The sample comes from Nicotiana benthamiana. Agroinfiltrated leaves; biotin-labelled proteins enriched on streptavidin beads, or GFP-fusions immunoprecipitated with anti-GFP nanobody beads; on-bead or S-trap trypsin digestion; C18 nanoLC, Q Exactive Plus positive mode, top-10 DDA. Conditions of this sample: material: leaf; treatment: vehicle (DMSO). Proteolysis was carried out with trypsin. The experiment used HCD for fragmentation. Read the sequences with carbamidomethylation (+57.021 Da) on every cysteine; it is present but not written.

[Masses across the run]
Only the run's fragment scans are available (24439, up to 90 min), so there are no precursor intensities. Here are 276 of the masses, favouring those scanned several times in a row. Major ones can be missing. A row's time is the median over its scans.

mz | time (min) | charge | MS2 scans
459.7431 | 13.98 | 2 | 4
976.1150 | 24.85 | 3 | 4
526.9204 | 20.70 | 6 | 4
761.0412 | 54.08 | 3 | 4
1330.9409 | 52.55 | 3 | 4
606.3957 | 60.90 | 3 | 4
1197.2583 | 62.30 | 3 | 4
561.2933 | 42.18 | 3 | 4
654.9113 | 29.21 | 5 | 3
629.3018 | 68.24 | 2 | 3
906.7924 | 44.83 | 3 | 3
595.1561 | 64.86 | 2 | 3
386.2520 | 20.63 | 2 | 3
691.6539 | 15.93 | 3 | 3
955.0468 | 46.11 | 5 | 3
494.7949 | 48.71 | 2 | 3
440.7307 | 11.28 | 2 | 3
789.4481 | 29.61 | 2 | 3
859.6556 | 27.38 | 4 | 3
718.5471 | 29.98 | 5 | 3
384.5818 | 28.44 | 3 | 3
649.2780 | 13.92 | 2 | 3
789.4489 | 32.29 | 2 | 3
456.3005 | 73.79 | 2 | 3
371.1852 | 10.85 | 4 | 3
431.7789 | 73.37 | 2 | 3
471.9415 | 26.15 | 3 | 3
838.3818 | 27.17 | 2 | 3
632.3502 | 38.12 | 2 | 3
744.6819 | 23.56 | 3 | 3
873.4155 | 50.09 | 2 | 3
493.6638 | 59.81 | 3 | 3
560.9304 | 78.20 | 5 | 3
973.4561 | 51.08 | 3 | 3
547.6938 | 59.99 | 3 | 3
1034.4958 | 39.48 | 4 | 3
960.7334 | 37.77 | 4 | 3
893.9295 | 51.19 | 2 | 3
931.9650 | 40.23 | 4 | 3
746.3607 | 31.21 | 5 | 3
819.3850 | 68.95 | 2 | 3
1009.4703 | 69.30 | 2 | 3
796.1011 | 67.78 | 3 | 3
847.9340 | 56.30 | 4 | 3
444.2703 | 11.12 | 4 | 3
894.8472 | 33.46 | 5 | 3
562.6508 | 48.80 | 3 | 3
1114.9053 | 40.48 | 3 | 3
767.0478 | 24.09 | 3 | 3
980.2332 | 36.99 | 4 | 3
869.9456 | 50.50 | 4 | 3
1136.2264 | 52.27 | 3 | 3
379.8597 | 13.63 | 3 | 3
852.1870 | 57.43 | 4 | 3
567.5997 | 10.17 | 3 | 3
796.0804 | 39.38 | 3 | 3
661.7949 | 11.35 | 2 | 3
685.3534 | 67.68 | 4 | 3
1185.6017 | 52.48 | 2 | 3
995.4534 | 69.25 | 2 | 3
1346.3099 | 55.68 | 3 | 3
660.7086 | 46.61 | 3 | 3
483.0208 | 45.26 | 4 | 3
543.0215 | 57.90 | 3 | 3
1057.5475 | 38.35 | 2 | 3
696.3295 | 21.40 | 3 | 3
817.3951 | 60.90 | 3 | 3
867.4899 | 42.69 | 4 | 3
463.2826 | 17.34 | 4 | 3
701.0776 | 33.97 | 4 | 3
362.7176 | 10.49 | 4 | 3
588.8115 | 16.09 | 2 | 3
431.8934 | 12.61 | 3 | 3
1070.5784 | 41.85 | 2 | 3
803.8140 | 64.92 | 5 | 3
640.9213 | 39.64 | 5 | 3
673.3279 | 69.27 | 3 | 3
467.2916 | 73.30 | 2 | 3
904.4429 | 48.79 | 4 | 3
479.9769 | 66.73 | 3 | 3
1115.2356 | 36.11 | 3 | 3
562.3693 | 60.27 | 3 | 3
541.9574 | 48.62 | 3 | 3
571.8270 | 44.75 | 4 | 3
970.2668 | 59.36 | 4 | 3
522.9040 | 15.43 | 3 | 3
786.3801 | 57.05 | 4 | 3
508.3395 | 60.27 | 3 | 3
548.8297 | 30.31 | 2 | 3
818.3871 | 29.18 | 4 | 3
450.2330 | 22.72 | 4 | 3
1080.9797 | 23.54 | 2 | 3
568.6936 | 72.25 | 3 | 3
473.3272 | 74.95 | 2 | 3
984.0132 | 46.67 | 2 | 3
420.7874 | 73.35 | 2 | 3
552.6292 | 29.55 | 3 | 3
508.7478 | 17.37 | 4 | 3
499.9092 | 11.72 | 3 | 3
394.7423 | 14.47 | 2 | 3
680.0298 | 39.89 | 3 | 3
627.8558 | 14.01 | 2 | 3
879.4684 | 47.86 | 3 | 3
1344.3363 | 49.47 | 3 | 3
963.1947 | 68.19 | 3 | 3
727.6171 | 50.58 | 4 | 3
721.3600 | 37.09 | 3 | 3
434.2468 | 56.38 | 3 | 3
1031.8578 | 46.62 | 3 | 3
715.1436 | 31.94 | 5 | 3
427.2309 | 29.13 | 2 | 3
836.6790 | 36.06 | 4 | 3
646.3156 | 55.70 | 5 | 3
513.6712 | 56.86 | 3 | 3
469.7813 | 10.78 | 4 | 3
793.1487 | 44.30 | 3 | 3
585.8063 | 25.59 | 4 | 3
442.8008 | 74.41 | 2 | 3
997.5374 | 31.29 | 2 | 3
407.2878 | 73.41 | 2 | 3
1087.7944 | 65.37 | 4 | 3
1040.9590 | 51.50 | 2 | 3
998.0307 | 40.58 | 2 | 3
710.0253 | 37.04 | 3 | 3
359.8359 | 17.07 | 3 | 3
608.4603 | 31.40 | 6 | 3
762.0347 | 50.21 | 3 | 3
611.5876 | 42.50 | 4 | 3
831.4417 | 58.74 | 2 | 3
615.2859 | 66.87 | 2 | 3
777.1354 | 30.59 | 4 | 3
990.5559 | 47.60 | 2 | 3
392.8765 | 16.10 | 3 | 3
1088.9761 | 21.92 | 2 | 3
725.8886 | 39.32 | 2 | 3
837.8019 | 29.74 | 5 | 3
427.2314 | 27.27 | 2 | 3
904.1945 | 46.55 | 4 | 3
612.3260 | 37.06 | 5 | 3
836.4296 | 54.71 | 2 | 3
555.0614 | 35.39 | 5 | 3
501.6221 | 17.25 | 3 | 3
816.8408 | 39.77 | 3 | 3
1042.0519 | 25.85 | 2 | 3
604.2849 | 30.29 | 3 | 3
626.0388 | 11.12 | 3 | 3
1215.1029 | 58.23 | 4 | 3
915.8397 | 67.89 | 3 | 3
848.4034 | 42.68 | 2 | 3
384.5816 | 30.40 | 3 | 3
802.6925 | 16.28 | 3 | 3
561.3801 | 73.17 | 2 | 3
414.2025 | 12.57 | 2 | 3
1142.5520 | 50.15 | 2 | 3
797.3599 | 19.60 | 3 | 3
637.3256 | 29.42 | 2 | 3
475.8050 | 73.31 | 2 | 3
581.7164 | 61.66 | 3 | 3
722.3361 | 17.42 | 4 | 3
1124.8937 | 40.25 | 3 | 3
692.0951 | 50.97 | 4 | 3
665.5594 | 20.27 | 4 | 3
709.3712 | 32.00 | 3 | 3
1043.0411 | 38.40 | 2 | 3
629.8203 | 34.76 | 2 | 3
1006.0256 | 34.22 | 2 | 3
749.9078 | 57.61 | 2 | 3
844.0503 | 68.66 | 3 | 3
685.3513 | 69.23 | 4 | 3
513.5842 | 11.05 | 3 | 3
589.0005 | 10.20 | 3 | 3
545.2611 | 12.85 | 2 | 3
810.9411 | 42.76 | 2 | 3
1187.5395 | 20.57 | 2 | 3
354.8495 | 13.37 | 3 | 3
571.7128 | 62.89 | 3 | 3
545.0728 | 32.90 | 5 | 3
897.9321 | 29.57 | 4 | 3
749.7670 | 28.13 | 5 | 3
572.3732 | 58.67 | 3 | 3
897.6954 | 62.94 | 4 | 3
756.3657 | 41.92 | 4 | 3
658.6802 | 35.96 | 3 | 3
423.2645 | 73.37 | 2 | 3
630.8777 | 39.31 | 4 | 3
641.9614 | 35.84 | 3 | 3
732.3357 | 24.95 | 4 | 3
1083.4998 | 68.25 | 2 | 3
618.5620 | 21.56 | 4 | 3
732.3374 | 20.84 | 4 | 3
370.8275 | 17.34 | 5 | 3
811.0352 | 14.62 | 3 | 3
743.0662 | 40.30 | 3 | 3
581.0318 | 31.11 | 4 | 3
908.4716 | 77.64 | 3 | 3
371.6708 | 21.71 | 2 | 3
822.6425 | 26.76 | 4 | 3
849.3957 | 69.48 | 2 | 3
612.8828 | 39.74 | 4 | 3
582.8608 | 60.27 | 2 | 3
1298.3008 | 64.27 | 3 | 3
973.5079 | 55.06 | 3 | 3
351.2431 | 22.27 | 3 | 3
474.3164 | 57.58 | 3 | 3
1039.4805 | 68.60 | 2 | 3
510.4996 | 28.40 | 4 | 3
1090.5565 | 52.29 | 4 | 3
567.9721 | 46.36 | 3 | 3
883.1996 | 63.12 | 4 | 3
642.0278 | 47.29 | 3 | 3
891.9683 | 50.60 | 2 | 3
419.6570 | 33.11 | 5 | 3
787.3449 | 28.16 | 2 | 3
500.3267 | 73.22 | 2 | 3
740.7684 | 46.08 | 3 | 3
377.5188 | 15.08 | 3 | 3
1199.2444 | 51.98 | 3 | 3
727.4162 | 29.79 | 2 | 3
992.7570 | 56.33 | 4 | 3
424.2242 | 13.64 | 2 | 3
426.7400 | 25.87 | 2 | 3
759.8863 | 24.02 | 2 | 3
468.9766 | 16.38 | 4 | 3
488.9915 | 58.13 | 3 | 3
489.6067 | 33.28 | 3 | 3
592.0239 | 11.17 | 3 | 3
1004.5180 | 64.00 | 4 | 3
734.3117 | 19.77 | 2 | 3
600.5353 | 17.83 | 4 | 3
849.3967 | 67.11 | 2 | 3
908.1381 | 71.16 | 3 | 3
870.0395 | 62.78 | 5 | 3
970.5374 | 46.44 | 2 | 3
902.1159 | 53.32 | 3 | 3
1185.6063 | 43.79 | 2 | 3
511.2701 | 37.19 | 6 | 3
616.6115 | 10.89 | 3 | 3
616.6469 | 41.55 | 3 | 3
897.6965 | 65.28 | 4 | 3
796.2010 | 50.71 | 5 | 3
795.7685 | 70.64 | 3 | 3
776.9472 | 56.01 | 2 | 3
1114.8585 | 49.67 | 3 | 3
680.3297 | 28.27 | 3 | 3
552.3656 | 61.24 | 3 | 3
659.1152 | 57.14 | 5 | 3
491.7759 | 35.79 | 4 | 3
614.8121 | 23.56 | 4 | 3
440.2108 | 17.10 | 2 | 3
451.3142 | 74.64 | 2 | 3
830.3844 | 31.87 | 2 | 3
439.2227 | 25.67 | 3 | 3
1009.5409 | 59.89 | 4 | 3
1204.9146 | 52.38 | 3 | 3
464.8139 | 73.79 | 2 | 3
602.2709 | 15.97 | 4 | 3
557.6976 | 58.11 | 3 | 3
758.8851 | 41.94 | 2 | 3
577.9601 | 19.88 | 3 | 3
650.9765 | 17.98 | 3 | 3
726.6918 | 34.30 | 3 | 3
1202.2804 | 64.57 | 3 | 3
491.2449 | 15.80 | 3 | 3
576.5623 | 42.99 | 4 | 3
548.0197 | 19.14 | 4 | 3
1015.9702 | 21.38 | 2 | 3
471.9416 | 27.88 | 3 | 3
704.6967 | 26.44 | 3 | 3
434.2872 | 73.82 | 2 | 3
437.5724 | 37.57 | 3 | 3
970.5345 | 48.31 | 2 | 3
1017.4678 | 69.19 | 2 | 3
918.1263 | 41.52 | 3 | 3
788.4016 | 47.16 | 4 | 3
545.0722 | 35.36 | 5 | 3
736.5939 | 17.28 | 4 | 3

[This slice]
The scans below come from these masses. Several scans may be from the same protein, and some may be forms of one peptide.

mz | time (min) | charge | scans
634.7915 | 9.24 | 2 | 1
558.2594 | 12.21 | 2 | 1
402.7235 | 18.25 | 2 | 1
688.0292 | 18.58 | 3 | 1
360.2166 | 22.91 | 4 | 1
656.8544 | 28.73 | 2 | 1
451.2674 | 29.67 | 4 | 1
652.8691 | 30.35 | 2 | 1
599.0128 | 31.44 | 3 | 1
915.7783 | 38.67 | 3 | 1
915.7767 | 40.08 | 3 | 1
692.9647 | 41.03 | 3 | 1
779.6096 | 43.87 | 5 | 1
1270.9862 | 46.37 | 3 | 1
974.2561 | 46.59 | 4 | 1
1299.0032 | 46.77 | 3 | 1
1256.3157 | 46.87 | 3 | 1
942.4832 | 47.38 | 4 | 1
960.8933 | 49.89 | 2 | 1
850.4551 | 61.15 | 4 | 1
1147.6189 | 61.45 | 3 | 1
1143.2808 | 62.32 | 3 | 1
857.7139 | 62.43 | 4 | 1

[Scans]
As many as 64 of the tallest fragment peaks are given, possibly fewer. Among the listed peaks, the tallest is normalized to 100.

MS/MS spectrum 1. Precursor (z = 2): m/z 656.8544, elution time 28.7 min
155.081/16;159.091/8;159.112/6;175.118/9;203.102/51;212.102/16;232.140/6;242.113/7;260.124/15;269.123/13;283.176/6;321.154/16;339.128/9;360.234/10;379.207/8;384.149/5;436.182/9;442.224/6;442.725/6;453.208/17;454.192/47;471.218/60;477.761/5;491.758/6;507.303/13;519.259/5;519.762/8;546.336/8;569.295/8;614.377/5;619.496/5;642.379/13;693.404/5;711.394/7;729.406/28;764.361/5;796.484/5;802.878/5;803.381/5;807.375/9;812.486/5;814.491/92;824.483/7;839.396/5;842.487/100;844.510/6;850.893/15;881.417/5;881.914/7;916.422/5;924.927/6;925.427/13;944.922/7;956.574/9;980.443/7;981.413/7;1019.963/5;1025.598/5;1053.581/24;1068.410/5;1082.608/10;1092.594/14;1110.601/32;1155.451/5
Annotation: 203.102 is y_2 +PS | 260.124 is y_3 +G | 471.218 is y_5 +PN | 729.406 is b_6 | 842.487 is b_7 +I | 1053.581 is b_9 +PN | 1110.601 is b_10 +G | 242.113 is y_3-H2O | 453.208 is y_5-H2O | 454.192 is y_5-NH3 | 711.394 is b_6-H2O | 824.483 is b_7-H2O | 1092.594 is b_10-H2O | 814.491 is a_7 | 1082.608 is a_10 | 155.081 is GP internal | 212.102 is PN internal | 269.123 is PNG internal | 159.091 is imm W
Sequence: WRTVVSIPNGPS
Match confidence: 90%
Not ruled out: none found
Protein: Fructose-bisphosphate aldolase (LOC107767559, A0A1S3XQ62, Nicotiana tabacum)

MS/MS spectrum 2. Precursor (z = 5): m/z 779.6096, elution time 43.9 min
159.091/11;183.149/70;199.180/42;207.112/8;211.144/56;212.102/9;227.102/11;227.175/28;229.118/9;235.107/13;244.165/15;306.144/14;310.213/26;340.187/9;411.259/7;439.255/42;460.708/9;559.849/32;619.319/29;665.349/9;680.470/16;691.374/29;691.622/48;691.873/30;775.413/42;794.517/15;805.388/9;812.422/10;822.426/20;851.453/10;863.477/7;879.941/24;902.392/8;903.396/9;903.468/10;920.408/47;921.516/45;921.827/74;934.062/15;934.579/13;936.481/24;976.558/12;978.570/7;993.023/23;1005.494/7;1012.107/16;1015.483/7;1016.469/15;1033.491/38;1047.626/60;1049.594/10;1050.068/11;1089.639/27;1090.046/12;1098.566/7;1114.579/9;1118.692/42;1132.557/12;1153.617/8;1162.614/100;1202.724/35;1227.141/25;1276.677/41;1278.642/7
Annotation: 978.570 is y_8 | 822.426 is y_14^2 | 879.941 is y_15^2 +D | 936.481 is y_16^2 +L | 993.023 is y_17^2 +L | 1162.614 is y_20^2 +PEI | 775.413 is y_20^3 | 1227.141 is y_21^2 +E | 1276.677 is y_22^2 +V | 851.453 is y_22^3 | 235.107 is b_2 +YA | 306.144 is b_3 +A | 920.408 is b_9 | 1033.491 is b_10 +L | 1132.557 is b_11 +V | 1153.617 is y_20-H2O^2 | 902.392 is b_9-H2O | 1015.483 is b_10-H2O | 1016.469 is b_10-NH3 | 1278.642 is b_24-H2O^2 | 207.112 is a_2 | 1005.494 is a_10 | 310.213 is LVP internal | 340.187 is PEI internal | 439.255 is PIVE internal | 665.349 is PIVEPE internal | 903.396 is b_9-H2O M+1
Sequence: YAAISQDNGLVPIVEPEILLDGEHNIDRTFEVAKK
Match confidence: 90%
Not ruled out: none found
Protein: Fructose-bisphosphate aldolase (LOC107767559, A0A1S3XQ62, Nicotiana tabacum)

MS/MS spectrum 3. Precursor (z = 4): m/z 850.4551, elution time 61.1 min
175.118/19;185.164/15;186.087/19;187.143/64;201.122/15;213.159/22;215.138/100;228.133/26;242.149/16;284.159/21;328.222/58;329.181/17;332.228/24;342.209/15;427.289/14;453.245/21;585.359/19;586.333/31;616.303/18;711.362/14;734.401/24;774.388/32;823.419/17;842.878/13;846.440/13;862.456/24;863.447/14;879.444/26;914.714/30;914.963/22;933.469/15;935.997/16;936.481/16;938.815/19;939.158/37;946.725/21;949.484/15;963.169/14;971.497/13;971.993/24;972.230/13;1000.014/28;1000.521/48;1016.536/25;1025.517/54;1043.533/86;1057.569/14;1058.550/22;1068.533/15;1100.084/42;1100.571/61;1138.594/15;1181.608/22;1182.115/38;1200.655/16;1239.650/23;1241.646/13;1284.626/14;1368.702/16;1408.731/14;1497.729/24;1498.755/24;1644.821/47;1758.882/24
Annotation: 332.228 is y_3 +GKK | 734.401 is y_7 | 862.456 is y_8 +Q | 1025.517 is y_9 +Y | 1138.594 is y_10 +L | 1239.650 is y_11 +T | 1368.702 is y_12 +E | 1497.729 is y_13 +E | 1644.821 is y_14 +F | 879.444 is y_15^2 +L | 935.997 is y_16^2 +I | 971.497 is y_17^2 +A | 1000.014 is y_18^2 +G | 1043.533 is y_19^2 +S | 1100.084 is y_20^2 +I | 1181.608 is y_21^2 +Y | 938.815 is y_26^3 | 215.138 is b_2 +TL | 328.222 is b_3 +L | 427.289 is b_4 +V | 585.359 is b_6 +SA | 1200.655 is b_12 | 187.143 is a_2 | 185.164 is LV-CO internal | 186.087 is GQ internal | 201.122 is IS internal | 213.159 is LV internal | 228.133 is GLG internal | 242.149 is GAI internal | 329.181 is ISGA internal | 453.245 is PGLGQ internal | 616.303 is PGLGQY internal | 971.993 is y_17^2 M+1 | 1000.521 is y_18^2 M+1 | 1182.115 is y_21^2 M+1
Sequence: TLLVSAPGLGQYISGAILFEETLYQSTVDGKK
Match confidence: 99%
Not ruled out: none found
Protein: a variant or close relative of Fructose-bisphosphate aldolase (LOC107767559, A0A1S3XQ62, Nicotiana tabacum)

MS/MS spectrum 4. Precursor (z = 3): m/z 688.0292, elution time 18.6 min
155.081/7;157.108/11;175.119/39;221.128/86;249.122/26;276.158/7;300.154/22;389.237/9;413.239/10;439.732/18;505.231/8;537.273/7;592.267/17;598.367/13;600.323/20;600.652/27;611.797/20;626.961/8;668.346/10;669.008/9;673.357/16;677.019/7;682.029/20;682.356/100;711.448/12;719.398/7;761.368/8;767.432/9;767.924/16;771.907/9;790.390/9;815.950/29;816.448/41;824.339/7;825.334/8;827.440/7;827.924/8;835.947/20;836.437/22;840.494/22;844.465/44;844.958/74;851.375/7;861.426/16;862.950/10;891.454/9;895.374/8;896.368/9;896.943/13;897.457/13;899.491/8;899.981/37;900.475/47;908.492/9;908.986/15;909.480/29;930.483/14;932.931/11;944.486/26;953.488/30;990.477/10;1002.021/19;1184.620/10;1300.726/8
Annotation: 175.119 is y_1 +R | 537.273 is y_4 +QAY | 439.732 is y_7^2 +ANR | 611.797 is y_10^2 +NTE | 761.368 is y_13^2 +GLE | 861.426 is y_15^2 +SI | 896.943 is y_16^2 +A | 953.488 is y_17^2 +L | 598.367 is b_6 | 711.448 is b_7 +L | 840.494 is b_8 +E | 1184.620 is b_11 +NTE | 827.440 is b_15^2 | 862.950 is b_16^2 +A | 944.486 is b_17^2 +Y | 157.108 is y_1-H2O | 790.390 is y_6-NH3 | 990.477 is y_8-NH3 | 682.029 is precursor-H2O^3 | 682.356 is precursor-NH3^3 | 300.154 is GLE internal | 413.239 is IGLE internal
Sequence: RLASIGLENTEANRQAYR
Match confidence: 99%
Not ruled out: none found
Protein: Fructose-bisphosphate aldolase (LOC107767559, A0A1S3XQ62, Nicotiana tabacum)

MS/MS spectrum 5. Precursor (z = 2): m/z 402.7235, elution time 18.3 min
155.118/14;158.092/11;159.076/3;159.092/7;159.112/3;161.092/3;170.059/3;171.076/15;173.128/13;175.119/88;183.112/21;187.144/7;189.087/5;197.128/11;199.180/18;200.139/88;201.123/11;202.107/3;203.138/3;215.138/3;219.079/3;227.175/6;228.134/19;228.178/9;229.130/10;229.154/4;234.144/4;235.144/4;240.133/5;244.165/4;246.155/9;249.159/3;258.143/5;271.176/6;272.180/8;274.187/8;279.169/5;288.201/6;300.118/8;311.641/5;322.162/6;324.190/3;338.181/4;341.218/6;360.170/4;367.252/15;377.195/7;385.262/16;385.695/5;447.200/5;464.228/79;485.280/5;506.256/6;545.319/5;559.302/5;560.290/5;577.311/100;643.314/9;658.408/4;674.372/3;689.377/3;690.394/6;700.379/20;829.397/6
Annotation: 175.119 is y_1 +R | 246.155 is y_2 +A | 377.195 is y_3 +M | 464.228 is y_4 +S | 577.311 is y_5 +I | 690.394 is y_6 +L | 228.134 is b_2 +NL | 341.218 is b_3 +I | 158.092 is y_1-NH3 | 229.130 is y_2-NH3 | 360.170 is y_3-NH3 | 447.200 is y_4-NH3 | 559.302 is y_5-H2O | 560.290 is y_5-NH3 | 324.190 is b_3-NH3 | 200.139 is a_2 | 173.128 is IS-CO internal | 183.112 is IS-H2O internal | 199.180 is LI-CO internal | 201.123 is IS internal | 219.079 is SM internal | 227.175 is LI internal
Sequence: NLISMAR
Match confidence: 99%
Not ruled out: none found
Protein: Protein FLX-like 3 (LOC104227208, A0A1U7WTZ6, Nicotiana sylvestris)

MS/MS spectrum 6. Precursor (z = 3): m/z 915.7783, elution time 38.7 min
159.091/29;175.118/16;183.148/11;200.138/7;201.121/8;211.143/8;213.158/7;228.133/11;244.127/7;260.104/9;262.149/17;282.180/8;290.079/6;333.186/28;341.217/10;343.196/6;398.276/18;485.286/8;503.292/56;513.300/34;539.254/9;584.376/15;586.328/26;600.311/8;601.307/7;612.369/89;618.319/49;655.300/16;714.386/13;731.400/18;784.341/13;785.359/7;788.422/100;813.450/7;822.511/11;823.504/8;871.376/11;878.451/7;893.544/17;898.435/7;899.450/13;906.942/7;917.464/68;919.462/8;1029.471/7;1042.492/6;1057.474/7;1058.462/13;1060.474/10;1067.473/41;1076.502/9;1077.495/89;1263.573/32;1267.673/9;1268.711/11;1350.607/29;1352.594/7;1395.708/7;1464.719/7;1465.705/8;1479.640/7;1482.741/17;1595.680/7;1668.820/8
Annotation: 175.118 is y_1 +R | 262.149 is y_2 +S | 333.186 is y_3 +A | 503.292 is y_5 +GL | 618.319 is y_6 +D | 731.400 is y_7 +L | 788.422 is y_8 +G | 917.464 is y_9 +Q[+0.9840] | 1077.495 is y_10 +C | 539.254 is y_10^2 | 1263.573 is y_11 +W | 1350.607 is y_12 +S | 1479.640 is y_13 +E | 1067.473 is y_20^2 | 343.196 is b_3 +VDK | 513.300 is b_5 +GL | 612.369 is b_6 +V | 822.511 is b_8 +PL | 893.544 is b_9 +A | 1395.708 is b_14 | 1482.741 is b_15 +S | 1668.820 is b_16 +W | 485.286 is y_5-H2O | 600.311 is y_6-H2O | 899.450 is y_9-H2O | 1060.474 is y_10-NH3 | 1058.462 is y_20-H2O^2 | 1464.719 is b_15-H2O | 1465.705 is b_15-NH3 | 584.376 is a_6 | 183.148 is PL-CO internal | 211.143 is PL internal | 213.158 is LV internal | 244.127 is DK internal | 282.180 is PLA internal | 290.079 is CQ[+0.9840] internal | 398.276 is KGLV internal | 159.091 is imm W
Sequence: VDKGLVPLAGSNDESWCQ[+0.9840]GLDGLASR
Match confidence: 99%
Not ruled out: none found
Protein: Fructose-bisphosphate aldolase (LOC107767559, A0A1S3XQ62, Nicotiana tabacum)

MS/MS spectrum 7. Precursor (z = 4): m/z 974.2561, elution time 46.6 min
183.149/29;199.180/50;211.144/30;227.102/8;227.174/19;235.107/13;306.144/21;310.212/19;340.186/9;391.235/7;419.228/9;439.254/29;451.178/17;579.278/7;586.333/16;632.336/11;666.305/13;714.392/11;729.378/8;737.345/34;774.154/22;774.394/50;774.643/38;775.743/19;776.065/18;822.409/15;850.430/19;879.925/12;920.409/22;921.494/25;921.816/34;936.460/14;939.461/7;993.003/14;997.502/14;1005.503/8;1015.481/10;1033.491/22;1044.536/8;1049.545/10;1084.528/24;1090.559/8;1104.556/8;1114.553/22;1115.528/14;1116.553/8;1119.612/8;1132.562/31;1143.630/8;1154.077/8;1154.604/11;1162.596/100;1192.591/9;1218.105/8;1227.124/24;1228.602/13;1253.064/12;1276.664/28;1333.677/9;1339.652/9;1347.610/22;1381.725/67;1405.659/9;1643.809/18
Annotation: 729.378 is y_12^2 | 1643.809 is y_14 +GE | 822.409 is y_14^2 | 879.925 is y_15^2 +D | 936.460 is y_16^2 +L | 993.003 is y_17^2 +L | 1049.545 is y_18^2 +I | 1162.596 is y_20^2 +PE | 1227.124 is y_21^2 +E | 1276.664 is y_22^2 +V | 1381.725 is y_24^2 +PI | 235.107 is b_2 +YA | 306.144 is b_3 +A | 419.228 is b_4 +I | 920.409 is b_9 | 1033.491 is b_10 +L | 1132.562 is b_11 +V | 1154.077 is y_20-NH3^2 | 1218.105 is y_21-H2O^2 | 1015.481 is b_10-H2O | 1114.553 is b_11-H2O | 1115.528 is b_11-NH3 | 391.235 is a_4 | 1005.503 is a_10 | 183.149 is PI-CO internal | 199.180 is IL-CO internal | 211.144 is PI internal | 227.102 is EP internal | 227.174 is IL internal | 310.212 is LVP internal | 340.186 is PEI internal | 439.254 is PIVE internal
Sequence: YAAISQDNGLVPIVEPEILLDGEHNIDRTFEVAQK
Match confidence: 90%
Not ruled out: none found
Protein: a variant or close relative of Fructose-bisphosphate aldolase (LOC107767559, A0A1S3XQ62, Nicotiana tabacum)

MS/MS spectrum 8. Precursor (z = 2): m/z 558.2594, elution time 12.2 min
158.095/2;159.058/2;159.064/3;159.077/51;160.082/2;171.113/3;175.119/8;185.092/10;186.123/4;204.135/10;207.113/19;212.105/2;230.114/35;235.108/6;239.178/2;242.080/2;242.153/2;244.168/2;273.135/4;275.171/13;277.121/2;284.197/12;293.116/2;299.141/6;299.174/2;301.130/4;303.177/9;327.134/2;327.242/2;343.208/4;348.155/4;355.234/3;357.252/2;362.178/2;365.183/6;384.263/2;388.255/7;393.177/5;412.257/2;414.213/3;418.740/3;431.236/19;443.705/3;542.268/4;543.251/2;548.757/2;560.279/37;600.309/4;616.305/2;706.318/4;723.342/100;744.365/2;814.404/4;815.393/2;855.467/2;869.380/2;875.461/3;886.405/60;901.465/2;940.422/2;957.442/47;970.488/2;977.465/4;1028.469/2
Annotation: 175.119 is y_1 +R | 303.177 is y_3 +GA | 431.236 is y_4 +Q | 560.279 is y_5 +Q[+0.9840] | 723.342 is y_6 +Y | 362.178 is y_6^2 | 886.405 is y_7 +Y | 443.705 is y_7^2 | 957.442 is y_8 +A | 159.077 is b_2 +SA | 230.114 is b_3 +A | 393.177 is b_4 +Y | 158.095 is y_1-NH3 | 414.213 is y_4-NH3 | 543.251 is y_5-NH3 | 706.318 is y_6-NH3 | 869.380 is y_7-NH3 | 940.422 is y_8-NH3 | 212.105 is b_3-H2O | 365.183 is a_4 | 207.113 is AY-CO internal | 235.108 is AY internal | 293.116 is YQ[+0.9840] internal | 299.141 is YY-CO internal | 327.134 is YY internal | 160.082 is b_2 M+1
Sequence: SAAYYQ[+0.9840]QGAR
Match confidence: 98%
Not ruled out: none found
Protein: Fructose-bisphosphate aldolase (LOC107767559, A0A1S3XQ62, Nicotiana tabacum)

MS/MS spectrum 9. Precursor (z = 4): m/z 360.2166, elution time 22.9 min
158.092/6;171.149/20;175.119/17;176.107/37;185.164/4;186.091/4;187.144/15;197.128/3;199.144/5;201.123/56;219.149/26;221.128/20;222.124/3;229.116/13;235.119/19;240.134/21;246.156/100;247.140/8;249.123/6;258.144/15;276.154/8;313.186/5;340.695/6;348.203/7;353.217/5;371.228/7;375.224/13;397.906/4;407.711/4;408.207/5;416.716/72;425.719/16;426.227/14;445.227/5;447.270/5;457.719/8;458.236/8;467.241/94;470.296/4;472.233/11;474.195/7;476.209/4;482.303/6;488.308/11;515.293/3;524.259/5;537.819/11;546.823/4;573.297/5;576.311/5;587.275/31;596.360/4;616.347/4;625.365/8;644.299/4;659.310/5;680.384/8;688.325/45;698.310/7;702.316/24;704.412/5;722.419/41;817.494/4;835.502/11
Annotation: 276.154 is y_2 +EK | 375.224 is y_3 +V | 488.308 is y_4 +I | 625.365 is y_5 +H | 313.186 is y_5^2 | 722.419 is y_6 +P | 835.502 is y_7 +L | 482.303 is y_8^2 +K | 546.823 is y_9^2 +E | 596.360 is y_10^2 +V | 397.906 is y_10^3 | 247.140 is b_2 +FV | 258.144 is y_2-H2O | 470.296 is y_4-H2O | 704.412 is y_6-H2O | 817.494 is y_7-H2O | 537.819 is y_9-H2O^2 | 219.149 is a_2
Sequence: FVVEKLPHIVEK
Match confidence: 99%
Not ruled out: none found
Protein: S-norcoclaurine synthase-like (LOC104218203, A0A1U7VX23, Nicotiana sylvestris)

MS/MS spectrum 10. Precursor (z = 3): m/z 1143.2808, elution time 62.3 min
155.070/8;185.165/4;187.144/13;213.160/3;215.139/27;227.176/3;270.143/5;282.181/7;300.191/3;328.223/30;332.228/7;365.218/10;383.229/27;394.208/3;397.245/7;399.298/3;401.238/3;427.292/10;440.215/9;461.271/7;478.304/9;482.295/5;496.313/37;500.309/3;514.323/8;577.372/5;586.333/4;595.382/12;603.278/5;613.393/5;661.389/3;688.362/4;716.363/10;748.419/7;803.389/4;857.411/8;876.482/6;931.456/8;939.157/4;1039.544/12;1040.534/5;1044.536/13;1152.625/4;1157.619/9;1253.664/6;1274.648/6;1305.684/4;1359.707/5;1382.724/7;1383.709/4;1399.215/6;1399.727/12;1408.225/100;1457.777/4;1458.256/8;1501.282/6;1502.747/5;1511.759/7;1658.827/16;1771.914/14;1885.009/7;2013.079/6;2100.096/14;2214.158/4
Annotation: 332.228 is y_3 +GKK | 461.271 is y_4 +E | 661.389 is y_6 +TV | 748.419 is y_7 +S | 876.482 is y_8 +Q | 1039.544 is y_9 +Y | 1152.625 is y_10 +L | 1253.664 is y_11 +T | 1382.724 is y_12 +E | 1511.759 is y_13 +E | 1658.827 is y_14 +F | 1771.914 is y_15 +L | 1885.009 is y_16 +I | 2013.079 is y_18 +GA | 2100.096 is y_19 +S | 1274.648 is y_23^2 | 1359.707 is y_25^2 +GL | 1408.225 is y_26^2 +P | 1457.777 is y_27^2 +V | 1501.282 is y_28^2 +S | 215.139 is b_2 +TL | 328.223 is b_3 +L | 427.292 is b_4 +V | 514.323 is b_5 +S | 613.393 is b_6 +V | 1399.215 is y_26-H2O^2 | 1399.727 is y_26-NH3^2 | 496.313 is b_5-H2O | 595.382 is b_6-H2O | 187.144 is a_2 | 399.298 is a_4 | 185.165 is LV-CO internal | 213.160 is LV internal | 227.176 is LL internal | 282.181 is LVS-H2O internal | 300.191 is LVS internal | 383.229 is VSVP internal | 440.215 is PGLGD internal | 603.278 is PGLGDY internal
Sequence: TLLVSVPGLGDYISGAILFEETLYQSTVEGKK
Match confidence: 99%
Not ruled out: none found
Protein: Fructose-bisphosphate aldolase (LOC107767559, A0A1S3XQ62, Nicotiana tabacum)

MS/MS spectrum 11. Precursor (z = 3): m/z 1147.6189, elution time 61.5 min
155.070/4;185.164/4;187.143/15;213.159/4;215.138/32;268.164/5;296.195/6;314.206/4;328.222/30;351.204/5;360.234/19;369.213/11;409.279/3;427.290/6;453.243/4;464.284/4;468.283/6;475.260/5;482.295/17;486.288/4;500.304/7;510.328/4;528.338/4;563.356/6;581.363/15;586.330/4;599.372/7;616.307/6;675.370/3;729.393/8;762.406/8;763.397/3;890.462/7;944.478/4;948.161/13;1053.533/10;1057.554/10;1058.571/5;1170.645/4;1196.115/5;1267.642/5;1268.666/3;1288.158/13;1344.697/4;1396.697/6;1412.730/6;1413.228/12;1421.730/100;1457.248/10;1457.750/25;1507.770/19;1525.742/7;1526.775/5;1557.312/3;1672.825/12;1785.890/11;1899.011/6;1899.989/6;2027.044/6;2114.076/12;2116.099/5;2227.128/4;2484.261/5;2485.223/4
Annotation: 360.234 is y_3 +GRK | 475.260 is y_4 +D | 675.370 is y_6 +TV | 762.406 is y_7 +S | 890.462 is y_8 +Q | 1053.533 is y_9 +Y | 1267.642 is y_11 +TL | 1396.697 is y_12 +E | 1525.742 is y_13 +E | 1672.825 is y_14 +F | 1785.890 is y_15 +L | 1899.011 is y_16 +I | 2027.044 is y_18 +GA | 2114.076 is y_19 +S | 1057.554 is y_19^2 | 2227.128 is y_20 +I | 1288.158 is y_23^2 +GQY | 1344.697 is y_24^2 +L | 1421.730 is y_26^2 +PG | 1457.248 is y_27^2 +A | 1507.770 is y_28^2 +T | 1557.312 is y_29^2 +V | 215.138 is b_2 +TL | 328.222 is b_3 +L | 427.290 is b_4 +V | 528.338 is b_5 +T | 599.372 is b_6 +A | 1412.730 is y_26-H2O^2 | 1413.228 is y_26-NH3^2 | 409.279 is b_4-H2O | 510.328 is b_5-H2O | 581.363 is b_6-H2O | 187.143 is a_2 | 185.164 is LV-CO internal | 213.159 is LV internal | 268.164 is PGL internal | 296.195 is LVT-H2O internal | 314.206 is LVT internal | 369.213 is VTAP internal | 453.243 is PGLGQ internal | 616.307 is PGLGQY internal | 1457.750 is y_27^2 M+1
Sequence: TLLVTAPGLGQYISGAILFEETLYQSTVDGRK
Match confidence: 99%
Not ruled out: none found
Protein: a variant or close relative of Fructose-bisphosphate aldolase (LOC107767559, A0A1S3XQ62, Nicotiana tabacum)

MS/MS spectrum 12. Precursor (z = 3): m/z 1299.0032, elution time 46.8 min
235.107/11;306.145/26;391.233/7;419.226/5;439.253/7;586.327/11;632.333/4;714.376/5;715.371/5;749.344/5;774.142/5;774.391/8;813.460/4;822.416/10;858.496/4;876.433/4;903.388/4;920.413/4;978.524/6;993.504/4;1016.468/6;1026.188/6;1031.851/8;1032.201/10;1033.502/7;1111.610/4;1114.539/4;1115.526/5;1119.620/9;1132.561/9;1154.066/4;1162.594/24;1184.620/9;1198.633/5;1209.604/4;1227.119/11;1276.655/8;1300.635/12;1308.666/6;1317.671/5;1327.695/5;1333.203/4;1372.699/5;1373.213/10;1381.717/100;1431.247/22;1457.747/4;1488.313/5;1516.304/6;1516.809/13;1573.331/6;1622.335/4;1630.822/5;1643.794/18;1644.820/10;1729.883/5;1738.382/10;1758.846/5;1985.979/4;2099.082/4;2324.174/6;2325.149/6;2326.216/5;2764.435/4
Annotation: 978.524 is y_8 | 1457.747 is y_12 | 1643.794 is y_14 +GE | 822.416 is y_14^2 | 1758.846 is y_15 +D | 2324.174 is y_20 | 1162.594 is y_20^2 | 1227.119 is y_21^2 +E | 1276.655 is y_22^2 +V | 1333.203 is y_23^2 +I | 1381.717 is y_24^2 +P | 1431.247 is y_25^2 +V | 1516.304 is y_27^2 +GL | 1573.331 is y_28^2 +N | 1630.822 is y_29^2 +D | 1738.382 is y_31^2 +SQ | 235.107 is b_2 +YA | 306.145 is b_3 +A | 419.226 is b_4 +I | 749.344 is b_7 +SQD | 920.413 is b_9 +NG | 1033.502 is b_10 +L | 1132.561 is b_11 +V | 1154.066 is y_20-NH3^2 | 1372.699 is y_24-H2O^2 | 1373.213 is y_24-NH3^2 | 1622.335 is y_29-NH3^2 | 1729.883 is y_31-NH3^2 | 903.388 is b_9-NH3 | 1016.468 is b_10-NH3 | 1114.539 is b_11-H2O | 1115.526 is b_11-NH3 | 391.233 is a_4 | 439.253 is PIVE internal | 1516.809 is y_27^2 M+1
Sequence: YAAISQDNGLVPIVEPEILLDGEHNIDRTFEVAQK via the M+1 peak
Match confidence: 99%
Not ruled out: none found
Protein: a variant or close relative of Fructose-bisphosphate aldolase (LOC107767559, A0A1S3XQ62, Nicotiana tabacum)

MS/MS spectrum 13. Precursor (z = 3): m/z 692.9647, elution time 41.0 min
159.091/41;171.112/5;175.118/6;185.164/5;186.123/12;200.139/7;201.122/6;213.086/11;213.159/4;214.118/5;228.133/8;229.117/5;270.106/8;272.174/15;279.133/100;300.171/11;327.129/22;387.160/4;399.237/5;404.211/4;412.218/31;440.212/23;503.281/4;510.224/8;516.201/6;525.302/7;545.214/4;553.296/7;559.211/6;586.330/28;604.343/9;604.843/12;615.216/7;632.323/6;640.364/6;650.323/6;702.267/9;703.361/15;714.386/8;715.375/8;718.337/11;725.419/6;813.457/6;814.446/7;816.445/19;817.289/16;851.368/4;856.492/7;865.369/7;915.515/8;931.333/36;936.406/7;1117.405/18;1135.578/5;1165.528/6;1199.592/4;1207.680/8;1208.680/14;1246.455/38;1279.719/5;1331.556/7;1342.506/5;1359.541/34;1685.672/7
Annotation: 279.133 is y_2 +PY | 718.337 is y_7 | 387.160 is b_3 +RDD | 516.201 is b_4 +E | 702.267 is b_6 +GE | 817.289 is b_7 +D | 931.333 is b_8 +N | 1117.405 is b_9 +W | 559.211 is b_9^2 | 1246.455 is b_10 +E | 1359.541 is b_11 +L | 1685.672 is b_15 | 615.216 is b_10-NH3^2 | 1342.506 is b_11-NH3 | 171.112 is GL internal | 213.086 is PD internal | 228.133 is GGL internal | 270.106 is PDG internal | 327.129 is PDGG internal | 440.212 is PDGGL internal | 159.091 is imm W
Sequence: RDDEGEDNWELPDGGLPY
Match confidence: 99%
Not ruled out: none found
Protein: Uncharacterized protein LOC104226503 (LOC104226503, A0A1U7WDT7, Nicotiana sylvestris)

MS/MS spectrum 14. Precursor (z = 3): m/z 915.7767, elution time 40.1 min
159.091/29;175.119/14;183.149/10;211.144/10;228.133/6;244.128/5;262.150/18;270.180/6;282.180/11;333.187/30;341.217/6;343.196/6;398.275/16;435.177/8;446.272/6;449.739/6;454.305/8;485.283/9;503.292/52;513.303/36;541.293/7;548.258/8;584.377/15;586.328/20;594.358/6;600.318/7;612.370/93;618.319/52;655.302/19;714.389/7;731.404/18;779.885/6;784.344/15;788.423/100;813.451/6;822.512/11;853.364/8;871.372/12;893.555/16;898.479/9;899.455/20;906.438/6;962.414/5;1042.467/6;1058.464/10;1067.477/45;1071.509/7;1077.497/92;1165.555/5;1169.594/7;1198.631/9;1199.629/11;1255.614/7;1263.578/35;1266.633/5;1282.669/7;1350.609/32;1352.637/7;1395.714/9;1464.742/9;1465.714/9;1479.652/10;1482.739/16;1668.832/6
Same precursor as scan 6. Recurring here: scan 6's y_6, y_7, y_8, y_10, y_11, y_12, y_13 and y_20^2.
Annotation: 175.119 is y_1 +R | 262.150 is y_2 +S | 333.187 is y_3 +A | 446.272 is y_4 +L | 503.292 is y_5 +G | 618.319 is y_6 +D | 731.404 is y_7 +L | 788.423 is y_8 +G | 1077.497 is y_10 +CQ[+0.9840] | 1263.578 is y_11 +W | 1350.609 is y_12 +S | 1479.652 is y_13 +E | 962.414 is y_18^2 | 1067.477 is y_20^2 +PL | 343.196 is b_3 +VDK | 513.303 is b_5 +GL | 612.370 is b_6 +V | 822.512 is b_8 +PL | 1395.714 is b_14 | 1482.739 is b_15 +S | 1668.832 is b_16 +W | 485.283 is y_5-H2O | 899.455 is y_9-H2O | 1058.464 is y_20-H2O^2 | 594.358 is b_6-H2O | 1464.742 is b_15-H2O | 1465.714 is b_15-NH3 | 584.377 is a_6 | 183.149 is PL-CO internal | 211.144 is PL internal | 244.128 is DK internal | 270.180 is GLV internal | 282.180 is PLA internal | 398.275 is KGLV internal | 159.091 is imm W
Sequence: VDKGLVPLAGSNDESWCQ[+0.9840]GLDGLASR
Match confidence: 99%
Not ruled out: none found
Protein: Fructose-bisphosphate aldolase (LOC107767559, A0A1S3XQ62, Nicotiana tabacum)

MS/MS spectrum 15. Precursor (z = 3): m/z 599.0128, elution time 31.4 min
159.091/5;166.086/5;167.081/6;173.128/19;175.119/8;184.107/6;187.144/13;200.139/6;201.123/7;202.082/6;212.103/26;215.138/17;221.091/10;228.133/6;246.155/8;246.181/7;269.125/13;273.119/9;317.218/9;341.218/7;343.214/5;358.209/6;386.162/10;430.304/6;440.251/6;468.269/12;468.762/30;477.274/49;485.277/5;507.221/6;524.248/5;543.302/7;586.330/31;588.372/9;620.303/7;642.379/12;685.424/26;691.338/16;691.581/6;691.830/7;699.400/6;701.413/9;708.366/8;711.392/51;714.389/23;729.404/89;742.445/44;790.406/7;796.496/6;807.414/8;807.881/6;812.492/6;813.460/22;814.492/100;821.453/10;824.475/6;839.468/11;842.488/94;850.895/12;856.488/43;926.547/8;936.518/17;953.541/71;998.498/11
Relative to scan 1, the neutral mass is about 482.32 Da heavier. Shared peaks include scan 1's b_6 and b_7. Moved by the same mass: that scan's y_2 to 685.424 (y_7 here), y_3 to 742.445 (y_8 here), y_5 to 953.541 (y_10 here).
Annotation: 246.181 is y_2 +VK | 317.218 is y_3 +A | 430.304 is y_4 +L | 588.372 is y_6 +SA | 685.424 is y_7 +P | 343.214 is y_7^2 | 742.445 is y_8 +G | 856.488 is y_9 +N | 953.541 is y_10 +P | 477.274 is y_10^2 | 543.302 is b_4 | 729.404 is b_6 +VS | 842.488 is b_7 +I | 839.468 is y_9-NH3 | 936.518 is y_10-NH3 | 468.269 is y_10-H2O^2 | 468.762 is y_10-NH3^2 | 711.392 is b_6-H2O | 824.475 is b_7-H2O | 701.413 is a_6 | 814.492 is a_7 | 173.128 is TV-CO internal | 184.107 is PN-CO internal | 201.123 is TV internal | 212.103 is PN internal | 269.125 is PNG internal | 440.251 is PSALA internal | 524.248 is PNGPSA internal | 159.091 is imm W
Sequence: WRTVVSIPNGPSALAVK
Match confidence: 99%
Not ruled out: none found
Protein: Fructose-bisphosphate aldolase (LOC107767559, A0A1S3XQ62, Nicotiana tabacum)

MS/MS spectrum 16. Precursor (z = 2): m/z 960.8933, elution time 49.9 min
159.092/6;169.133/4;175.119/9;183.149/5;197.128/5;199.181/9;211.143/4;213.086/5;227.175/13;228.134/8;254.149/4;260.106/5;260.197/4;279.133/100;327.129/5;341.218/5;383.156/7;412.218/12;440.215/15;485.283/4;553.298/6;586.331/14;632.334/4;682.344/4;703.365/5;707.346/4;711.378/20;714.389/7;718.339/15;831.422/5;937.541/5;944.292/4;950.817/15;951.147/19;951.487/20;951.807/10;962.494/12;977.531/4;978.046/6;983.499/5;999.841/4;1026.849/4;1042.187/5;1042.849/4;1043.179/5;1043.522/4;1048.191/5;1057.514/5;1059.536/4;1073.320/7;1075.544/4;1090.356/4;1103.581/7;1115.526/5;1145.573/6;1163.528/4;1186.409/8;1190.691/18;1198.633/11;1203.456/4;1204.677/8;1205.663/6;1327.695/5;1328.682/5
Compared with scan 13, the neutral mass is about 156.10 Da lighter. The peaks in common include that scan's y_2 and y_7. Moved by the same mass: scan 13's b_10 to 1090.356 (b_9 here).
Annotation: 279.133 is y_2 +PY | 718.339 is y_7 | 831.422 is y_8 +L | 1090.356 is b_9 | 944.292 is b_8-NH3 | 1186.409 is b_10-NH3 | 228.134 is GGL internal | 327.129 is PDGG internal | 440.215 is PDGGL internal | 159.092 is imm W
Sequence: DDEGEDNWELPDGGLPY
Match confidence: 60%
Not ruled out: none found
Protein: Uncharacterized protein LOC104226503 (LOC104226503, A0A1U7WDT7, Nicotiana sylvestris), if the peptide is right

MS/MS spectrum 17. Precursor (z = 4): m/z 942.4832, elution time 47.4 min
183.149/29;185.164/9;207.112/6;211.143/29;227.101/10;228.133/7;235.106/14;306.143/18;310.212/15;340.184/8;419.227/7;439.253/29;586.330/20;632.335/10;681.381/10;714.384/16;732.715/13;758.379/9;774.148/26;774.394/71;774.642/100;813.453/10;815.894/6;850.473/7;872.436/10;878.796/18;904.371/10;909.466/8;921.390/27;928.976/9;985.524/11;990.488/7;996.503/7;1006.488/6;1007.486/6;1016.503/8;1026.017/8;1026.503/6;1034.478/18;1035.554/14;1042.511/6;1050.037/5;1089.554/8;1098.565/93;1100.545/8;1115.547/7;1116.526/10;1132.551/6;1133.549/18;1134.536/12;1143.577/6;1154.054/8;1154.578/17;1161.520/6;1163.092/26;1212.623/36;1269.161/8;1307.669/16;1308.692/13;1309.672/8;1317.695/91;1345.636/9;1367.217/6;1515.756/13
Annotation: 850.473 is y_7 | 1515.756 is y_13 | 758.379 is y_13^2 | 815.894 is y_14^2 +D | 872.436 is y_15^2 +L | 928.976 is y_16^2 +L | 985.524 is y_17^2 +I | 1050.037 is y_18^2 +E | 1098.565 is y_19^2 +P | 732.715 is y_19^3 | 1163.092 is y_20^2 +E | 1212.623 is y_21^2 +V | 1269.161 is y_22^2 +I | 1317.695 is y_23^2 +P | 878.796 is y_23^3 | 1367.217 is y_24^2 +V | 1154.578 is y_31^3 | 235.106 is b_2 +YA | 306.143 is b_3 +A | 419.227 is b_4 +I | 921.390 is b_9 | 1034.478 is b_10 +L | 1133.549 is b_11 +V | 1089.554 is y_19-H2O^2 | 1308.692 is y_23-H2O^2 | 904.371 is b_9-NH3 | 1115.547 is b_11-H2O | 1116.526 is b_11-NH3 | 207.112 is a_2 | 1006.488 is a_10 | 183.149 is PI-CO internal | 211.143 is PI internal | 227.101 is EP internal | 228.133 is NI internal | 310.212 is LVP internal | 340.184 is PEI internal | 439.253 is PIVE internal | 681.381 is PEILLD internal | 1007.486 is a_10 M+1
Sequence: YAAISQDN[+0.9840]GLVPIVEPEILLDGEHNIDRTFEVAK
Match confidence: 70%
Not ruled out: YAAISQ[+0.9840]DNGLVPIVEPEILLDGEHNIDRTFEVAK (prob. 25%)
These differ only in where the modification sits.
Protein: Fructose-bisphosphate aldolase (LOC107767559, A0A1S3XQ62, Nicotiana tabacum)

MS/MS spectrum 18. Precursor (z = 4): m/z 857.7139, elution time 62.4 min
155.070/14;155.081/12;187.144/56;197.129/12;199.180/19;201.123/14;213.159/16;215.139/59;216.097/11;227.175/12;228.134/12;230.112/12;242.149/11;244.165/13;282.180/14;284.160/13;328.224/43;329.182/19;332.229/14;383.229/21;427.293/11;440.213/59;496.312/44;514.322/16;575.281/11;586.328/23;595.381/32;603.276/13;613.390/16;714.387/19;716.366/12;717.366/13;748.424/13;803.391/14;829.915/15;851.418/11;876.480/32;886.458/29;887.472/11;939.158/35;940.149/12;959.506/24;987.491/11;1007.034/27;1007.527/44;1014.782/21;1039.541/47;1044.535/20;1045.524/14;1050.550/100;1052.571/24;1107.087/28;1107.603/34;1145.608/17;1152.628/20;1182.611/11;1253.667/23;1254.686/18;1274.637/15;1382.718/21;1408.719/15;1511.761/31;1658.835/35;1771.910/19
Same neutral mass as scan 10, in a different charge state and at about the same time. Shared peaks include scan 10's y_9, y_10, y_11, y_12, y_13, y_14, y_15 and y_23^2.
Annotation: 332.229 is y_3 +GKK | 748.424 is y_7 | 876.480 is y_8 +Q | 1039.541 is y_9 +Y | 1152.628 is y_10 +L | 1253.667 is y_11 +T | 1382.718 is y_12 +E | 1511.761 is y_13 +E | 1658.835 is y_14 +F | 829.915 is y_14^2 | 1771.910 is y_15 +L | 886.458 is y_15^2 | 1007.034 is y_18^2 +GAI | 1050.550 is y_19^2 +S | 1107.087 is y_20^2 +I | 1274.637 is y_23^2 +GDY | 939.158 is y_26^3 +PGL | 215.139 is b_2 +TL | 328.224 is b_3 +L | 427.293 is b_4 +V | 514.322 is b_5 +S | 613.390 is b_6 +V | 197.129 is b_2-H2O | 496.312 is b_5-H2O | 595.381 is b_6-H2O | 187.144 is a_2 | 155.081 is PG internal | 199.180 is LL-CO internal | 201.123 is IS internal | 213.159 is LV internal | 216.097 is QS internal | 227.175 is LL internal | 228.134 is GLG internal | 242.149 is GAI internal | 284.160 is SVP internal | 329.182 is ISGA internal | 383.229 is VSVP internal | 440.213 is PGLGD internal | 603.276 is PGLGDY internal | 1007.527 is y_18^2 M+1
Sequence: TLLVSVPGLGDYISGAILFEETLYQSTVEGKK
Match confidence: 99%
Not ruled out: none found
Protein: Fructose-bisphosphate aldolase (LOC107767559, A0A1S3XQ62, Nicotiana tabacum)

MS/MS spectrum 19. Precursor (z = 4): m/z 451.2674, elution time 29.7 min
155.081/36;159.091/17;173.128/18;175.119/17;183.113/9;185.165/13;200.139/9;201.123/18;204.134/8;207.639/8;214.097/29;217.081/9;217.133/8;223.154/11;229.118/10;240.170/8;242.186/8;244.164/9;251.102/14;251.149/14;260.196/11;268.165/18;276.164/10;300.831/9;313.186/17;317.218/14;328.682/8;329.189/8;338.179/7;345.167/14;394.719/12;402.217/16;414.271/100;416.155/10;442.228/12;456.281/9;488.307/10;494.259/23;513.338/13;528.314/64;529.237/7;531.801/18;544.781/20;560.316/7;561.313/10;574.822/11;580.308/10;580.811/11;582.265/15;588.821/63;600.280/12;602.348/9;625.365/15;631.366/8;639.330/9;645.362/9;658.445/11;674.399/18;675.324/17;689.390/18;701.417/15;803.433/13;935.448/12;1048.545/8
Annotation: 260.196 is y_2 +IK | 317.218 is y_3 +G | 414.271 is y_4 +P | 207.639 is y_4^2 | 513.338 is y_5 +V | 242.186 is b_2 +KI | 456.281 is b_4 +VD | 531.801 is b_9^2 | 588.821 is b_10^2 +N | 645.362 is b_11^2 +I | 580.308 is b_10-NH3^2 | 268.165 is PGI internal | 580.811 is b_10-NH3^2 M+1
Sequence: KIVDVLHEQNIVPGIK
Match confidence: 99%
Not ruled out: none found
Protein: a variant or close relative of Fructose-bisphosphate aldolase (LOC107767559, A0A1S3XQ62, Nicotiana tabacum)

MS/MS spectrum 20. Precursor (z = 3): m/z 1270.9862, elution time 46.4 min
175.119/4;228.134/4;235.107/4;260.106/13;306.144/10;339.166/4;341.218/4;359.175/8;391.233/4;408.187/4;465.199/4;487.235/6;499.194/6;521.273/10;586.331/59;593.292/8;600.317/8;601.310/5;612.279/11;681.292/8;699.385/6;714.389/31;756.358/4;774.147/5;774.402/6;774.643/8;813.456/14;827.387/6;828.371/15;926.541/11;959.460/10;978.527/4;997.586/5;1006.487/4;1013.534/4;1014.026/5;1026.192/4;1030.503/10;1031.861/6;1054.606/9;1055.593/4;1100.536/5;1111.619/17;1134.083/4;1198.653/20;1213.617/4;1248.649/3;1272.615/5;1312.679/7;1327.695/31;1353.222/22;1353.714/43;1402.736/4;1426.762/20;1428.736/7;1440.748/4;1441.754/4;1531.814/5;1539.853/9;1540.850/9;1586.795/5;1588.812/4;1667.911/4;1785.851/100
Annotation: -
Sequence: not identified

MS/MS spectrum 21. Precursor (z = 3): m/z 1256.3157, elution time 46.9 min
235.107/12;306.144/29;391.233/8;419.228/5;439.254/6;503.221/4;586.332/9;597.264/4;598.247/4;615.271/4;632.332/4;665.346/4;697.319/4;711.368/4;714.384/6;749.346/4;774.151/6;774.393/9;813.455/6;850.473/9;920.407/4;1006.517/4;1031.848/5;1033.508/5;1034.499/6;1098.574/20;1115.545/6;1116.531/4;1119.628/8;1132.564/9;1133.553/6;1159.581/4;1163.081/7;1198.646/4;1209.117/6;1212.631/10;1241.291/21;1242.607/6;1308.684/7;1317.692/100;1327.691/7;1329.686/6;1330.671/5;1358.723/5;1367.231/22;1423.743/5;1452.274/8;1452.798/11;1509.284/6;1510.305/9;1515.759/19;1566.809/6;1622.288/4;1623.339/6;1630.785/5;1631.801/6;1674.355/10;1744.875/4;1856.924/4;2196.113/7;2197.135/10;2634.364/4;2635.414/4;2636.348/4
Annotation: 850.473 is y_7 | 1329.686 is y_11 | 665.346 is y_11^2 | 1515.759 is y_13 +GE | 1630.785 is y_14 +D | 1856.924 is y_16 +LL | 2196.113 is y_19 +PEI | 1098.574 is y_19^2 | 1163.081 is y_20^2 +E | 1212.631 is y_21^2 +V | 2634.364 is y_23 +PI | 1317.692 is y_23^2 | 1367.231 is y_24^2 +V | 1423.743 is y_25^2 +L | 1452.274 is y_26^2 +G | 1509.284 is y_27^2 +N | 1566.809 is y_28^2 +D | 1674.355 is y_30^2 +SQ | 235.107 is b_2 +YA | 306.144 is b_3 +A | 419.228 is b_4 +I | 749.346 is b_7 +SQD | 920.407 is b_9 +NG | 1033.508 is b_10 +L | 1132.564 is b_11 +V | 1308.684 is y_23-H2O^2 | 1358.723 is y_24-NH3^2 | 1115.545 is b_11-NH3 | 391.233 is a_4 | 439.254 is PIVE internal | 1631.801 is y_14 M+1 | 2197.135 is y_19 M+1
Sequence: YAAISQDNGLVPIVEPEILLDGEHNIDRTFEVAK via the M+1 peak
Match confidence: 99%
Not ruled out: none found
Protein: Fructose-bisphosphate aldolase (LOC107767559, A0A1S3XQ62, Nicotiana tabacum)

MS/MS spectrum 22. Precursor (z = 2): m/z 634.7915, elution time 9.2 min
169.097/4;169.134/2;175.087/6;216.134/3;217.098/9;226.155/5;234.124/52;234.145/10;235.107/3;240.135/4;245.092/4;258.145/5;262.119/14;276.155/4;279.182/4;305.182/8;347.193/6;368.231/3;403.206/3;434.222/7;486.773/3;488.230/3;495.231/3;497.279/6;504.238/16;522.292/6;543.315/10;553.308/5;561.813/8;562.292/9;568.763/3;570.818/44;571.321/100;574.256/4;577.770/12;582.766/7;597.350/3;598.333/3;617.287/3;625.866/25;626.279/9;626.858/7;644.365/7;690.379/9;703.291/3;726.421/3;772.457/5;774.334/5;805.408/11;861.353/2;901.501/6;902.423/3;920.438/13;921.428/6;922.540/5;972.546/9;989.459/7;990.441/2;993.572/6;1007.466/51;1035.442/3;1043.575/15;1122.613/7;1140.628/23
Annotation: 234.145 is y_2 +SK | 305.182 is y_3 +A | 434.222 is y_4 +E | 562.292 is y_5 +Q | 690.379 is y_6 +K | 805.408 is y_7 +D | 403.206 is y_7^2 | 920.438 is y_8 +D | 1007.466 is y_9 +S | 504.238 is y_9^2 | 577.770 is y_10^2 +F | 262.119 is b_2 +NF | 1035.442 is b_9 | 216.134 is y_2-H2O | 902.423 is y_8-H2O | 989.459 is y_9-H2O | 990.441 is y_9-NH3 | 495.231 is y_9-H2O^2 | 568.763 is y_10-H2O^2 | 245.092 is b_2-NH3 | 234.124 is a_2 | 626.279 is precursor-NH3^2
Sequence: NFSDDKQEASK
Match confidence: 99%
Not ruled out: none found
Protein: Uncharacterized protein LOC104226503 (LOC104226503, A0A1U7WDT7, Nicotiana sylvestris)
Looks chimeric with: KPAAEKTPVAEK/2 at m/z 634.86, with 226.155 is b_2 | 276.155 is y_2 | 347.193 is y_3 | 368.231 is b_4 | 543.315 is y_5 | 644.365 is y_6 | 726.421 is b_7 | 772.457 is y_7 | 901.501 is y_8 | 922.540 is b_9 | 993.572 is b_10 | 1043.575 is y_10 | 1122.613 is b_11 | 1140.628 is y_11

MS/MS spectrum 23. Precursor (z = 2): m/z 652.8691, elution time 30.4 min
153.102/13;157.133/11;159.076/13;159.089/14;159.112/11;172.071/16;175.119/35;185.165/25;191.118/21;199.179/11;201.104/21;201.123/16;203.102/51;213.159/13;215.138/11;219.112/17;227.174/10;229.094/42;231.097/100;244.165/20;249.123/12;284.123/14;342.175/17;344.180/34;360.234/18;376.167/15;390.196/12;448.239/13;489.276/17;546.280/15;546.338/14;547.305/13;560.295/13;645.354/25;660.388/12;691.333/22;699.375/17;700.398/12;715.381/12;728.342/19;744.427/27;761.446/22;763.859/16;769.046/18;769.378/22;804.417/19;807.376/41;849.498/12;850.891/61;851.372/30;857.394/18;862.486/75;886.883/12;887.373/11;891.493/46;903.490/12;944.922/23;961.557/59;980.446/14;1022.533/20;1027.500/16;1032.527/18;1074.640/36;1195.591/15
Annotation: 448.239 is y_4 | 547.305 is y_5 +V | 660.388 is y_6 +L | 761.446 is y_7 +T | 862.486 is y_8 +T | 961.557 is y_9 +V | 1074.640 is y_10 +I | 231.097 is b_2 +TE | 344.180 is b_3 +I | 645.354 is b_6 +VTT | 203.102 is a_2
Sequence: TEIVTTLVEATK
Match confidence: 99%
Not ruled out: none found
Protein: Myosin IB heavy chain (LOC104243417, A0A1U7XY44, Nicotiana sylvestris)
Looks chimeric with: DAPMFVVGVNEK/2 at m/z 653.33, with 284.123 is b_3 | 390.196 is y_3 | 744.427 is y_7 | 891.493 is y_8 | 1022.533 is y_9

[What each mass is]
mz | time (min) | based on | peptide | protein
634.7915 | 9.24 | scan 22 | NFSDDKQEASK | Uncharacterized protein LOC104226503 (A0A1U7WDT7)
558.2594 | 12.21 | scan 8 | SAAYYQ[+0.9840]QGAR | Fructose-bisphosphate aldolase (A0A1S3XQ62)
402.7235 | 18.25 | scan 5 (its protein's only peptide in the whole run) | NLISMAR | Protein FLX-like 3 (A0A1U7WTZ6) (rests on one peptide)
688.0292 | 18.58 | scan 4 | RLASIGLENTEANRQAYR | Fructose-bisphosphate aldolase (A0A1S3XQ62)
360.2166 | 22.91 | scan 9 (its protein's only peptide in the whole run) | FVVEKLPHIVEK | S-norcoclaurine synthase-like (A0A1U7VX23) (rests on one peptide)
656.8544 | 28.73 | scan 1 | WRTVVSIPNGPS | Fructose-bisphosphate aldolase (A0A1S3XQ62)
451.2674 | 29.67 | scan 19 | KIVDVLHEQNIVPGIK | a variant or close relative of Fructose-bisphosphate aldolase (A0A1S3XQ62)
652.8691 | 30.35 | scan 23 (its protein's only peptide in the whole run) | TEIVTTLVEATK | Myosin IB heavy chain (A0A1U7XY44) (rests on one peptide)
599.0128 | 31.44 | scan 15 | WRTVVSIPNGPSALAVK | Fructose-bisphosphate aldolase (A0A1S3XQ62)
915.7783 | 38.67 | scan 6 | VDKGLVPLAGSNDESWCQ[+0.9840]GLDGLASR | Fructose-bisphosphate aldolase (A0A1S3XQ62)
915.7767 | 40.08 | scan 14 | VDKGLVPLAGSNDESWCQ[+0.9840]GLDGLASR | Fructose-bisphosphate aldolase (A0A1S3XQ62)
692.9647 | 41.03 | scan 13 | RDDEGEDNWELPDGGLPY | Uncharacterized protein LOC104226503 (A0A1U7WDT7)
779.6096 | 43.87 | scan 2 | YAAISQDNGLVPIVEPEILLDGEHNIDRTFEVAKK | Fructose-bisphosphate aldolase (A0A1S3XQ62)
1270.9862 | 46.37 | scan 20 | unlabelled | -
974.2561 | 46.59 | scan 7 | YAAISQDNGLVPIVEPEILLDGEHNIDRTFEVAQK | a variant or close relative of Fructose-bisphosphate aldolase (A0A1S3XQ62)
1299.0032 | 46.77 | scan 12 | YAAISQDNGLVPIVEPEILLDGEHNIDRTFEVAQK via the M+1 peak | a variant or close relative of Fructose-bisphosphate aldolase (A0A1S3XQ62)
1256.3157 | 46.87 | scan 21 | YAAISQDNGLVPIVEPEILLDGEHNIDRTFEVAK via the M+1 peak | Fructose-bisphosphate aldolase (A0A1S3XQ62)
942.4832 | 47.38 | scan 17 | YAAISQDN[+0.9840]GLVPIVEPEILLDGEHNIDRTFEVAK (site uncertain) | Fructose-bisphosphate aldolase (A0A1S3XQ62)
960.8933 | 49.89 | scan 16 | DDEGEDNWELPDGGLPY (uncertain) | Uncharacterized protein LOC104226503 (A0A1U7WDT7), if the peptide is right
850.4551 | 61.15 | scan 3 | TLLVSAPGLGQYISGAILFEETLYQSTVDGKK | a variant or close relative of Fructose-bisphosphate aldolase (A0A1S3XQ62)
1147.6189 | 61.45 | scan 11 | TLLVTAPGLGQYISGAILFEETLYQSTVDGRK | a variant or close relative of Fructose-bisphosphate aldolase (A0A1S3XQ62)
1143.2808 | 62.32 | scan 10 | TLLVSVPGLGDYISGAILFEETLYQSTVEGKK | Fructose-bisphosphate aldolase (A0A1S3XQ62)
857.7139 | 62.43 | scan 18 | TLLVSVPGLGDYISGAILFEETLYQSTVEGKK | Fructose-bisphosphate aldolase (A0A1S3XQ62)

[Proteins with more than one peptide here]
- Scans 1, 2, 3, 4, 6, 7, 8, 10, 11, 12, 14, 15, 17, 18, 19 and 21: 12 peptides of Fructose-bisphosphate aldolase (LOC107767559, A0A1S3XQ62, Nicotiana tabacum) or of its close relatives.
- Scans 13 and 22: 2 peptides of Uncharacterized protein LOC104226503 (LOC104226503, A0A1U7WDT7, Nicotiana sylvestris). These scans cover residues 143-153 and 156-173 of its 173 residues. Scan 16 may belong here too.